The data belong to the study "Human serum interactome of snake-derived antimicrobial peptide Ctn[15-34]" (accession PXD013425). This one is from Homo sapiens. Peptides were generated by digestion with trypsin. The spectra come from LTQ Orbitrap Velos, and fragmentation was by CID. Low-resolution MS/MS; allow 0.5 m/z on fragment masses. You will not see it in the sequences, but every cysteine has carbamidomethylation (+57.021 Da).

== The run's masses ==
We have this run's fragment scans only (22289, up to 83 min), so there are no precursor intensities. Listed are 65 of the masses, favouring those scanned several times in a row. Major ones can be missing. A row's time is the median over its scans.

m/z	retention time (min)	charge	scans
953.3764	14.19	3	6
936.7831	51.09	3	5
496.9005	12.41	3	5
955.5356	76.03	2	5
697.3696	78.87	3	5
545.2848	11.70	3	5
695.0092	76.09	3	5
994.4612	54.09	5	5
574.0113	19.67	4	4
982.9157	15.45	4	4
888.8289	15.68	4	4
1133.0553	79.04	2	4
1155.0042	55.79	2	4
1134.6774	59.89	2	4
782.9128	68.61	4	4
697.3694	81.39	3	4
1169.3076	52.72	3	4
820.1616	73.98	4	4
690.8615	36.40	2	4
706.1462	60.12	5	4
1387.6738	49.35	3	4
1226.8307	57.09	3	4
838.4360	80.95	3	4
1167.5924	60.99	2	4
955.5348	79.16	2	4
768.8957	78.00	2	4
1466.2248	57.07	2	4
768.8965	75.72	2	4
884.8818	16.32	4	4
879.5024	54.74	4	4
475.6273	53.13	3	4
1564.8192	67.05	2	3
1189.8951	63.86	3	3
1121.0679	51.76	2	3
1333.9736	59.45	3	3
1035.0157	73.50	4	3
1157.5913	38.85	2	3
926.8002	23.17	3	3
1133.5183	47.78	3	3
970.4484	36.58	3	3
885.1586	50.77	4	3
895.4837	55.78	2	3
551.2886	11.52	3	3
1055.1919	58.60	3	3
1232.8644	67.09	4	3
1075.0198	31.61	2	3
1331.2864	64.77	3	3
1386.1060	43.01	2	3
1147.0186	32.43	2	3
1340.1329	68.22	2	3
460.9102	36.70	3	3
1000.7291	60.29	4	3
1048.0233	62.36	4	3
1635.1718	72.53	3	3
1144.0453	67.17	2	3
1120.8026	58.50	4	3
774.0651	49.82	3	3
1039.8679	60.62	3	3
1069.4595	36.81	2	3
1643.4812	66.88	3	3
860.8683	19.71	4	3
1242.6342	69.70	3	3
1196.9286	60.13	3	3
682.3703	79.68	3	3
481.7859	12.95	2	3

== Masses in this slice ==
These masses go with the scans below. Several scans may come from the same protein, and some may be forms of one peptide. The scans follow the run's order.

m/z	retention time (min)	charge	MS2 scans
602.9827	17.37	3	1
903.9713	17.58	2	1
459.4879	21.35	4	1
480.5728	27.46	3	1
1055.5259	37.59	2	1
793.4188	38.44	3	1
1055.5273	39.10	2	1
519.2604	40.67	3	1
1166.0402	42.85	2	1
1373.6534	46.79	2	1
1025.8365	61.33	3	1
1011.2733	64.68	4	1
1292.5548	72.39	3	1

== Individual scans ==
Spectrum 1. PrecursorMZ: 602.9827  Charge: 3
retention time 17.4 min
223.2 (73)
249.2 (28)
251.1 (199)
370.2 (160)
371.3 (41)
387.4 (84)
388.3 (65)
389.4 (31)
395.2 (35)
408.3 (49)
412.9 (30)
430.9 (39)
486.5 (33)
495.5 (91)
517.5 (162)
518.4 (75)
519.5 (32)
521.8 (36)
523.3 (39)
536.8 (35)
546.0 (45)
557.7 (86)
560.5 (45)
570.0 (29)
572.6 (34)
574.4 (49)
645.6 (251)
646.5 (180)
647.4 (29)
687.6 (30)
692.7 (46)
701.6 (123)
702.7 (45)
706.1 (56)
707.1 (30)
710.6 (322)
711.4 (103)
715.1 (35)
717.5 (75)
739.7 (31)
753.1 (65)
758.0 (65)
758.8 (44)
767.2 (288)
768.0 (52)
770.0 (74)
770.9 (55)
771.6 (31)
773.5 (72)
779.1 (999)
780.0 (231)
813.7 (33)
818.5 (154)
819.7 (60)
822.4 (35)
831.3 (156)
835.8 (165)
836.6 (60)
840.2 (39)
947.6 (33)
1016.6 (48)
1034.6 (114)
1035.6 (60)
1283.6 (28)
Proposed peptide: HLHEGAKSETAEELKK - 0.99
Protein: Apolipoprotein L1 (APOL1, O14791)
Peak identities: 223.2 a2; 251.1 b2; 370.2 b3-H2O or y3-H2O; 387.4 b7 2+; 495.5 b9 2+; 517.5 y4; 518.4 y4 iso1; 546.0 b10 2+; 557.7 y15 3+; 574.4 b5; 701.6 b13-H2O 2+ or y13-H2O 2+; 710.6 y13 2+ or b13 2+; 717.5 y6; 767.2 b14 2+; 773.5 b7; 779.1 y14 2+; 818.5 y7; 819.7 y7 iso1; 831.3 b15 2+; 835.8 y15 2+; 947.6 y8; 1034.6 y9; 1035.6 y9 iso1

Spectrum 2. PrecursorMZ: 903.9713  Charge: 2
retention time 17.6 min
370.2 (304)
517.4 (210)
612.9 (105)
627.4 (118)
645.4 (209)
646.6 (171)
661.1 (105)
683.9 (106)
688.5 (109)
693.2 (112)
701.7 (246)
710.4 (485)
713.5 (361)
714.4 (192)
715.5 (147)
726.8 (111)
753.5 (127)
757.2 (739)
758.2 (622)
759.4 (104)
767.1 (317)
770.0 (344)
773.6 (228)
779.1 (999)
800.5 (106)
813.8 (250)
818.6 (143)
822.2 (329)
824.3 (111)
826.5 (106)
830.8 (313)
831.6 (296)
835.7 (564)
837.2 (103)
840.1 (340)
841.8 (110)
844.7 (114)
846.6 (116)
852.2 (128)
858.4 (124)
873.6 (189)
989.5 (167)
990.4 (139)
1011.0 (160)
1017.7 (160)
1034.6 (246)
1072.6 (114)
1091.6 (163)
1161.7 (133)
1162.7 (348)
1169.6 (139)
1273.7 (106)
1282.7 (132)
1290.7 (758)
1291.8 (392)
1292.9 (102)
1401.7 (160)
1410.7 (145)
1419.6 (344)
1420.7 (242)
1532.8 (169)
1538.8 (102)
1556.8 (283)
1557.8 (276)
The same neutral mass as scan 1, in a different charge state and at about the same time. The peaks in common include scan 1's b7, b14 2+, y7, y9, y14 2+ and y15 2+.
Proposed peptide: HLHEGAKSETAEELKK - 0.99
Protein: Apolipoprotein L1 (APOL1, O14791)
Peak identities: 370.2 b3-H2O or y3-H2O; 517.4 y4 or b4; 627.4 b6-H2O; 645.4 b6; 710.4 y13 2+ or b13 2+; 767.1 b14 2+; 773.6 b7; 779.1 y14 2+; 800.5 y7-H2O; 818.6 y7; 835.7 y15 2+; 989.5 b9; 1017.7 y9-NH3; 1034.6 y9; 1072.6 b10-H2O; 1161.7 b11; 1162.7 y10; 1273.7 b12-NH3 or y12-NH3; 1290.7 y12; 1291.8 y12 iso1; 1401.7 b13-H2O or y13-H2O; 1419.6 y13 or b13; 1532.8 b14; 1538.8 y14-H2O; 1556.8 y14; 1557.8 y14 iso1

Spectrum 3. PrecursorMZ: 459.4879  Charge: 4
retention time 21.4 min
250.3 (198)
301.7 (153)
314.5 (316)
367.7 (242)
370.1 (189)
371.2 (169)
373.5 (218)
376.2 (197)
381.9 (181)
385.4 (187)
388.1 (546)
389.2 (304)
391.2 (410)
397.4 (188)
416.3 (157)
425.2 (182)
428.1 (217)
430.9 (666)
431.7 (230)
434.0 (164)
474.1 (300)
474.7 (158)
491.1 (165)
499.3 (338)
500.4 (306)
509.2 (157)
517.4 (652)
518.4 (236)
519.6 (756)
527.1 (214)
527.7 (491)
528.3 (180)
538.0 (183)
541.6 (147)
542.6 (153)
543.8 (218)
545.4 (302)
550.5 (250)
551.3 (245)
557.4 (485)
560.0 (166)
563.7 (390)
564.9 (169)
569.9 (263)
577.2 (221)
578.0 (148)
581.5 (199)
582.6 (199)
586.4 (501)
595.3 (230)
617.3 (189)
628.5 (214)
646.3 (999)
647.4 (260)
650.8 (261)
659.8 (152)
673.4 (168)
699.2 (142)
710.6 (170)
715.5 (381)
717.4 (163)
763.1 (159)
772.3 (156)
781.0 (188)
Against scan 1, this peptide measures about 28.00 Da heavier. Shared peaks include that scan's y4, y6 and y15 3+. Shifted by that mass, divided by the ion's charge: scan 1's b10 2+ to 560.0, b14 2+ to 781.0.
Proposed peptide: [+27.9949]-HLHEGAKSETAEELKK - 0.80
Protein: Apolipoprotein L1 (APOL1, O14791), if the peptide is right
Peak identities: 301.7 b5 2+; 388.1 a3 or y3; 416.3 b3; 430.9 y12 3+; 474.1 y13 3+ or y8 2+; 517.4 y4; 518.4 y4 iso1; 519.6 y14 3+; 545.4 b4; 557.4 y15 3+; 560.0 b10 2+; 563.7 b15 3+; 595.3 b11 2+; 617.3 y11 2+; 646.3 y5; 647.4 y5 iso1; 659.8 b12 2+; 673.4 b6; 710.6 y13 2+; 717.4 y6; 781.0 b14 2+

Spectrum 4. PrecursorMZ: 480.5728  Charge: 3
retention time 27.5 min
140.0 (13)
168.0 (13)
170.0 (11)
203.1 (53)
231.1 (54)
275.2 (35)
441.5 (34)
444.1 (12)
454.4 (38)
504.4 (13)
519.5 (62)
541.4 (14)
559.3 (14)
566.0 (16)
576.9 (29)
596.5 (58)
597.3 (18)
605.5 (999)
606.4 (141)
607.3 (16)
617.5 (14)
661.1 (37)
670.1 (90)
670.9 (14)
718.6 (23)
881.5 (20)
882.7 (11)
Proposed peptide: TEGDGVYTLNDKK - 0.99
Protein: Haptoglobin (HP, P00738) (or a close relative)
Peak identities: 203.1 a2; 231.1 b2; 275.2 y2; 441.5 y7 2+; 519.5 y9 2+; 559.3 b6; 576.9 y10 2+; 596.5 y11-H2O 2+; 605.5 y11 2+; 661.1 y12-H2O 2+; 670.1 y12 2+; 718.6 y6

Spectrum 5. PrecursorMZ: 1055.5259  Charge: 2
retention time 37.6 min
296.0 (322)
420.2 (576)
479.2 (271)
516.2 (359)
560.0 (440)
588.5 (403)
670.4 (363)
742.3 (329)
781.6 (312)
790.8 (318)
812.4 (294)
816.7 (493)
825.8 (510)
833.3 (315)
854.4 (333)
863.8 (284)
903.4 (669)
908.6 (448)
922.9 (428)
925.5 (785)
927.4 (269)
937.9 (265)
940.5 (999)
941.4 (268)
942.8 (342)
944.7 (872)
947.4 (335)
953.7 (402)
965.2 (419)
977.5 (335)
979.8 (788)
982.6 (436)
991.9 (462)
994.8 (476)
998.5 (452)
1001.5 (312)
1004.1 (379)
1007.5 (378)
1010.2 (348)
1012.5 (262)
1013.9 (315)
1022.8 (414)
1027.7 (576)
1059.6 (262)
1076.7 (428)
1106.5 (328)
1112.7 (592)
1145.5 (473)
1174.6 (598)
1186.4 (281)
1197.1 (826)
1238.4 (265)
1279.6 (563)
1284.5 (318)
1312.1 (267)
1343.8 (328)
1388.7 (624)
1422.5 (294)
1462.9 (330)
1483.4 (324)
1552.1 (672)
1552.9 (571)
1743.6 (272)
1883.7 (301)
Compared with scan 4, the neutral mass is about 670.34 Da heavier. Shifted by that mass, divided by the ion's charge: scan 4's y6 to 1388.7 (y11 here), y9 2+ to 854.4 (y14 2+ here), y11 2+ to 940.5 (y16 2+ here).
Proposed peptide: TEGDGVYTLN[+0.9840]DKKQWINK - 0.98
Protein: Haptoglobin (HP, P00738) (or a close relative)
Peak identities: 670.4 y5-H2O; 816.7 y6; 854.4 y14 2+; 927.4 y7-NH3; 940.5 y16 2+; 944.7 y7; 1059.6 y8; 1174.6 y9; 1388.7 y11; 1422.5 b13; 1552.1 y12; 1552.9 y12 iso1

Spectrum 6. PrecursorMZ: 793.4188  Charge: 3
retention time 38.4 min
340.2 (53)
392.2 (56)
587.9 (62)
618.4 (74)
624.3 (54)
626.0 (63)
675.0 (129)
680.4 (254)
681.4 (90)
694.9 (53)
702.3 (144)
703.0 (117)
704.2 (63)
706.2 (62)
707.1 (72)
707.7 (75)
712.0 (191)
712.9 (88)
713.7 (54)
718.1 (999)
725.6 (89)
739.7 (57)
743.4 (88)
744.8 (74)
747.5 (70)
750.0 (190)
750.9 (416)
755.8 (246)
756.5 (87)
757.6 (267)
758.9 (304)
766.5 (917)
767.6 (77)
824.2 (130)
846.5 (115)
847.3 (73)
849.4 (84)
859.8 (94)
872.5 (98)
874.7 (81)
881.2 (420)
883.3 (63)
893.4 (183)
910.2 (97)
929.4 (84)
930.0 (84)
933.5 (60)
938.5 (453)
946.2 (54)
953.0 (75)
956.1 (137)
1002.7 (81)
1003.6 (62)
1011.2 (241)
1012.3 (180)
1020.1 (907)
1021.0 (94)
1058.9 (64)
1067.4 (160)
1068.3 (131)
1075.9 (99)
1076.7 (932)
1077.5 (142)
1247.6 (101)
Proposed peptide: LLIYDNN[+0.9840]KRPSGIPDRFSGSK - 0.95
Protein: Immunoglobulin lambda variable 1-51 (IGLV1-51, P01701)
Peak identities: 340.2 b3; 587.9 y16 3+; 618.4 b5; 624.3 y12 2+; 680.4 y18 3+; 702.3 y13 2+; 718.1 y19 3+; 743.4 b13 2+; 755.8 y20 3+; 757.6 y14-H2O 2+; 766.5 y14 2+; 824.2 y15 2+; 847.3 b7; 849.4 b15 2+; 881.2 y16 2+; 893.4 y8; 938.5 y17 2+; 1020.1 y18 2+; 1076.7 y19 2+; 1247.6 y12

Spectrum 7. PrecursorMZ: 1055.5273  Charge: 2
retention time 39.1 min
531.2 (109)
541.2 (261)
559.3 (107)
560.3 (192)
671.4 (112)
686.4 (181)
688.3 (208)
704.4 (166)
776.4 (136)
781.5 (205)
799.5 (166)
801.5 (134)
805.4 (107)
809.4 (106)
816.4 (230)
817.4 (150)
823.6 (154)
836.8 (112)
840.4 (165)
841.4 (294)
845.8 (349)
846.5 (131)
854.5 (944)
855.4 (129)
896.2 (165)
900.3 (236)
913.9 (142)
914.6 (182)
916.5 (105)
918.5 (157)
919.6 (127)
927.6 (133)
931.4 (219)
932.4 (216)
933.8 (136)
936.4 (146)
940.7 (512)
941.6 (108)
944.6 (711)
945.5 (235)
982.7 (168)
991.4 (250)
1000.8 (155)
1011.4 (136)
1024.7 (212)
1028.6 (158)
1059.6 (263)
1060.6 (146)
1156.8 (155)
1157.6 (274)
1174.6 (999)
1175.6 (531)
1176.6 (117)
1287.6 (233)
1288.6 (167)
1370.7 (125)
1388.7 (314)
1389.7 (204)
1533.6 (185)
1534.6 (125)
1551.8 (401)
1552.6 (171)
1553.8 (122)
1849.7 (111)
The same precursor as scan 5, but 2 min later. Shared peaks include that scan's y6, y7, y8, y9, y11, y12, y14 2+ and y16 2+.
Proposed peptide: TEGDGVYTLN[+0.9840]DKKQWINK - 0.60; TEGDGVYTLNDKKQ[+0.9840]WINK - 0.20
The doubt is over which residue is modified.
Protein: Haptoglobin (HP, P00738) (or a close relative), if the peptide is right
Peak identities (top candidate): 531.2 a6; 541.2 b6-H2O; 559.3 b6; 560.3 y4; 688.3 y5; 816.4 y6; 817.4 y6 iso1; 854.5 y14 2+; 936.4 b9; 940.7 y16 2+; 944.6 y7; 945.5 y7 iso1; 1059.6 y8; 1060.6 y8 iso1; 1157.6 y9-NH3; 1174.6 y9; 1175.6 y9 iso1; 1287.6 y10; 1288.6 y10 iso1; 1370.7 y11-H2O; 1388.7 y11; 1389.7 y11 iso1; 1533.6 b14-NH3; 1534.6 b14-NH3 iso1; 1551.8 y12; 1552.6 y12 iso1; 1849.7 b16

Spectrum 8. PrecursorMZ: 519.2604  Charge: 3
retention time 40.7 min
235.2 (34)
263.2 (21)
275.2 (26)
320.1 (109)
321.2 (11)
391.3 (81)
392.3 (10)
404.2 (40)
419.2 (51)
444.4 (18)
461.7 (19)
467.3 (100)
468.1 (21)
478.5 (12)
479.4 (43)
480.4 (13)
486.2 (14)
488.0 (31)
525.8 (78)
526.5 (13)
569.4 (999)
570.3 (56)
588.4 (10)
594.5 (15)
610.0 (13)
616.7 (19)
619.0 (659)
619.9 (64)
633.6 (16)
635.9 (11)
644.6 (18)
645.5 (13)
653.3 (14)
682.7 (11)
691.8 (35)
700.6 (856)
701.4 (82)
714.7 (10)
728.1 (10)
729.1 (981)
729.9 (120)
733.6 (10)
Proposed peptide: VGYVSGWGRN[+0.9840]ANFK - 0.50; VGYVSGWGRNAN[+0.9840]FK - 0.40
The doubt is over which residue is modified.
Protein: Haptoglobin (HP, P00738)
Peak identities (top candidate): 320.1 b3; 391.3 y3-NH3 or a4; 419.2 b4; 467.3 y12 3+; 479.4 y4; 480.4 y4 iso1; 525.8 y9 2+; 569.4 y10 2+; 619.0 y11 2+; 700.6 y12 2+; 729.1 y13 2+

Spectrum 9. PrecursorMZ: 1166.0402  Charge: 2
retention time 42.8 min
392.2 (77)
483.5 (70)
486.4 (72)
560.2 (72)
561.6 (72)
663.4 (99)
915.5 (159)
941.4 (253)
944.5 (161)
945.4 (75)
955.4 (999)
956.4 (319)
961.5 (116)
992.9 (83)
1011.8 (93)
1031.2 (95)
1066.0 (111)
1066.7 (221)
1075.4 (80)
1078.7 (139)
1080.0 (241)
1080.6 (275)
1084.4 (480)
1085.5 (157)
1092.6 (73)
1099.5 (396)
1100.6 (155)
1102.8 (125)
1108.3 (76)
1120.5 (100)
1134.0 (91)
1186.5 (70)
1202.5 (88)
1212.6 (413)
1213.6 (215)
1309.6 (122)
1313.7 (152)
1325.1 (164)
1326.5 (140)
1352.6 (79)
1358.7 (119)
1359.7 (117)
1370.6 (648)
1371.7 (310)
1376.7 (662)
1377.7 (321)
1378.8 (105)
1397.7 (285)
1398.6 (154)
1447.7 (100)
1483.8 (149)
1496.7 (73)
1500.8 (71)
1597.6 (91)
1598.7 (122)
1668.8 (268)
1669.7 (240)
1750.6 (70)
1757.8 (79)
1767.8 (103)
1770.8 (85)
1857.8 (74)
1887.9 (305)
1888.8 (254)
Proposed peptide: GDMFLVANLGTKEPCHSSDPR - 0.90
Protein: Biotinidase (BTD, P43251)
Peak identities: 663.4 b6; 944.5 b9-NH3; 945.4 b9-NH3 iso1; 955.4 y8; 956.4 y8 iso1; 961.5 b9; 1080.0 y19 2+; 1084.4 y9; 1085.5 y9 iso1; 1212.6 y10; 1213.6 y10 iso1; 1313.7 y11; 1352.6 y12-H2O; 1358.7 b13-H2O; 1370.6 y12; 1371.7 y12 iso1; 1376.7 b13; 1377.7 b13 iso1; 1483.8 y13; 1597.6 y14; 1668.8 y15; 1669.7 y15 iso1; 1767.8 y16; 1770.8 b16; 1857.8 b17

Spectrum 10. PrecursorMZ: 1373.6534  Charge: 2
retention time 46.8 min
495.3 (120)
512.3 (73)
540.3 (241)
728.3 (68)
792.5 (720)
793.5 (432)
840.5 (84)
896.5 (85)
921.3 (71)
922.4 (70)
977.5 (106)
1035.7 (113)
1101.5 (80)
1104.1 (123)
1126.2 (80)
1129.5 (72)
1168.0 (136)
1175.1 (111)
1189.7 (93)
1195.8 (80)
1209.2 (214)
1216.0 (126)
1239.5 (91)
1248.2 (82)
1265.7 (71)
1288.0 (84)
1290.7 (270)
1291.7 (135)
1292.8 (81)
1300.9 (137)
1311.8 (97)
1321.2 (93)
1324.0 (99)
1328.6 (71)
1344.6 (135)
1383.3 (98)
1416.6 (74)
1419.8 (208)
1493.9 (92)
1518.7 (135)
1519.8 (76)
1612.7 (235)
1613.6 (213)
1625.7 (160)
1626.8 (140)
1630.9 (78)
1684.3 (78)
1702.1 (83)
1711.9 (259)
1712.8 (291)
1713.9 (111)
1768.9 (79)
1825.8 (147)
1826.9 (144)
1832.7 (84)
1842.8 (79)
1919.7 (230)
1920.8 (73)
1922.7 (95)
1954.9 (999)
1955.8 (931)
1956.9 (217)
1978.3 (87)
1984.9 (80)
Proposed peptide: VTEPISAESGEQVERVNEPSILEM[+15.9949]S - 0.99
Protein: Apolipoprotein L1 (APOL1, O14791)
Peak identities: 495.3 y4; 512.3 a5; 540.3 b5; 792.5 y7; 793.5 y7 iso1; 896.5 b9-H2O; 921.3 y8; 1104.1 y20 2+; 1209.2 y22 2+; 1290.7 y11; 1291.7 y11 iso1; 1321.2 b24 2+; 1419.8 y12; 1518.7 y13; 1519.8 y13 iso1; 1612.7 b15; 1613.6 b15 iso1; 1711.9 b16; 1712.8 b16 iso1; 1825.8 b17; 1826.9 b17 iso1; 1832.7 y16; 1954.9 b18; 1955.8 b18 iso1

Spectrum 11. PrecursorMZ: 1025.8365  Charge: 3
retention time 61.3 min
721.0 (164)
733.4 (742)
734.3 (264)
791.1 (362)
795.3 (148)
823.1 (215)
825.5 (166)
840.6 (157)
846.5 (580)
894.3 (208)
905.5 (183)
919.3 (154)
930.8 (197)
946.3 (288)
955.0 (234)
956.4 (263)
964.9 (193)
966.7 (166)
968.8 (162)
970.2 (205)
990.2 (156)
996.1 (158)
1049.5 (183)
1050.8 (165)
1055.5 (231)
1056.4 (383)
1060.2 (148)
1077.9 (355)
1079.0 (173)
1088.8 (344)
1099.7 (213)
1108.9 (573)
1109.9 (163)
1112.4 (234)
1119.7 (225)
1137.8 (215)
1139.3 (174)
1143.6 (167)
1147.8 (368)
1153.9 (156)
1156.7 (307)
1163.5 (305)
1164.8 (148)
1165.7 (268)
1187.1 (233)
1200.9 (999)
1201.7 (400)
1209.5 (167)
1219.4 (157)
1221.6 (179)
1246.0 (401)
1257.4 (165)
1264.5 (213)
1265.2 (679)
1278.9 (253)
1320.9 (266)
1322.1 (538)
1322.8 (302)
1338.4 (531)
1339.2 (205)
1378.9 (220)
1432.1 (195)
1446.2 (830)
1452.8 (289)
Proposed peptide: GQSQFQALCFVTQLQHNEIIPSEAMAK - 0.99
Protein: Out at first protein homolog (OAF, Q86UD1)
Peak identities: 733.4 y7; 734.3 y7 iso1; 791.1 y14 2+; 846.5 y8; 905.5 y16 2+; 955.0 y17 2+; 1088.8 y10; 1108.9 y19 2+; 1200.9 y21 2+; 1264.5 b22 2+ or y22 2+; 1338.4 y23 2+

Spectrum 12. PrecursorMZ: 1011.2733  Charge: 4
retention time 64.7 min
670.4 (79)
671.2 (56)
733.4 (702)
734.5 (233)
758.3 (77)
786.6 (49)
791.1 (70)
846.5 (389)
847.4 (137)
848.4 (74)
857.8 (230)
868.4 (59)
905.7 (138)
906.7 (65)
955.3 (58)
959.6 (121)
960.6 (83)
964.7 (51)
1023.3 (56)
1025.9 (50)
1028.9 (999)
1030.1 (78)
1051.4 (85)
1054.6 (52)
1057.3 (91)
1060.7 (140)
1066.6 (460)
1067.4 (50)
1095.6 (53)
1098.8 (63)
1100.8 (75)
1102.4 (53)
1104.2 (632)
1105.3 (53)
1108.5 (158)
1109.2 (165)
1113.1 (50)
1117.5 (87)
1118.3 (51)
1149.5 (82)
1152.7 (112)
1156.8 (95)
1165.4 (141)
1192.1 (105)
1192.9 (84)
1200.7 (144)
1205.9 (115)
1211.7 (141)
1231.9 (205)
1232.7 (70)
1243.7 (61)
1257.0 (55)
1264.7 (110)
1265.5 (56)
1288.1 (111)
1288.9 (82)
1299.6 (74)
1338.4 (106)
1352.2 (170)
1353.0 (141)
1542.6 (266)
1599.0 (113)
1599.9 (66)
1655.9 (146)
Against scan 11, the neutral mass is about 966.58 Da heavier. The peaks in common include that scan's y7, y8, y14 2+, y16 2+, y17 2+, y21 2+ and y23 2+.
Proposed peptide: ALILGELEKGQSQFQALCFVTQLQHNEIIPSEAMAK - 0.99
Protein: Out at first protein homolog (OAF, Q86UD1)
Peak identities: 670.4 y12 2+; 733.4 y7; 734.5 y7 iso1; 791.1 y14 2+; 846.5 y8; 847.4 y8 iso1; 857.8 b16 2+; 905.7 y16 2+; 955.3 y17 2+; 959.6 y9; 960.6 y9 iso1; 1028.9 y18 2+ or b27 3+; 1066.6 b28 3+; 1104.2 b29 3+; 1117.5 b20 2+; 1149.5 y30 3+; 1152.7 b11; 1165.4 y20 2+ or b31 3+; 1200.7 y21 2+; 1211.7 y32 3+ or a12; 1231.9 b22 2+; 1264.7 y22 2+; 1288.1 b23 2+; 1338.4 y23 2+; 1352.2 b24 2+; 1542.6 b27 2+; 1599.0 b28 2+

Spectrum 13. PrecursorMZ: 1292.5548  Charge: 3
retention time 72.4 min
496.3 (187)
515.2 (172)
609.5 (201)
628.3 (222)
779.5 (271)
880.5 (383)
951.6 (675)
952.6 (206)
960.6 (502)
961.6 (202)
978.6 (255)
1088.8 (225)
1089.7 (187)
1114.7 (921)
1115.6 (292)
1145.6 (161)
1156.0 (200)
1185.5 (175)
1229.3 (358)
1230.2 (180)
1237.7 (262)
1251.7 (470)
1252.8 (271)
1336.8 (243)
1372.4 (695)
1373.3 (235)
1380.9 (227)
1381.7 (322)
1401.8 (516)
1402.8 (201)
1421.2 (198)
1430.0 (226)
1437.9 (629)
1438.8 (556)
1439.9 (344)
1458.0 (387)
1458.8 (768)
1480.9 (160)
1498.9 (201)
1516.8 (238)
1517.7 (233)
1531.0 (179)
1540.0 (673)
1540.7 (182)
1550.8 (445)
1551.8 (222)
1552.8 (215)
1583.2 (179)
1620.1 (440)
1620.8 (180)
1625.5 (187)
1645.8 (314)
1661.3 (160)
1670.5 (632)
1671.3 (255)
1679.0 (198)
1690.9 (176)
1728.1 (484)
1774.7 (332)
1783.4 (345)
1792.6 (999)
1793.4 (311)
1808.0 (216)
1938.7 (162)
Proposed peptide: not identified

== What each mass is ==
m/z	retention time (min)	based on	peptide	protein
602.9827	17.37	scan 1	HLHEGAKSETAEELKK	APOL1
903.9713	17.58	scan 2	HLHEGAKSETAEELKK	APOL1
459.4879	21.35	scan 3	[+27.9949]-HLHEGAKSETAEELKK (uncertain)	APOL1, if the peptide is right
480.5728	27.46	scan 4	TEGDGVYTLNDKK	HP (or a close relative)
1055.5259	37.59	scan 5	TEGDGVYTLN[+0.9840]DKKQWINK	HP (or a close relative)
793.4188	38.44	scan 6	LLIYDNN[+0.9840]KRPSGIPDRFSGSK	IGLV1-51
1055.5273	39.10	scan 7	TEGDGVYTLN[+0.9840]DKKQWINK (uncertain)	HP (or a close relative), if the peptide is right
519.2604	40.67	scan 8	VGYVSGWGRN[+0.9840]ANFK (site uncertain)	HP
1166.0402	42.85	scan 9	GDMFLVANLGTKEPCHSSDPR	BTD
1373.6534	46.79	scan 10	VTEPISAESGEQVERVNEPSILEM[+15.9949]S	APOL1
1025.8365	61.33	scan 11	GQSQFQALCFVTQLQHNEIIPSEAMAK	OAF
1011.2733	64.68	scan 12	ALILGELEKGQSQFQALCFVTQLQHNEIIPSEAMAK	OAF
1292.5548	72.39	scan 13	no label	-

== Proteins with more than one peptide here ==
- Scans 1, 2 and 10: 2 peptides of Apolipoprotein L1 (APOL1, O14791). These scans cover residues 306-330 and 358-373 of its 398 residues. Scan 3 may belong here too.
- Scans 4, 5 and 8: 3 peptides of Haptoglobin (HP, P00738). These scans cover residues 60-77 and 278-291 of its 406 residues. 2 of the peptides could also come from a close relative. Scan 7 may belong here too.
- Scans 11 and 12: 2 peptides of Out at first protein homolog (OAF, Q86UD1). These scans cover residues 84-119 of its 273 residues.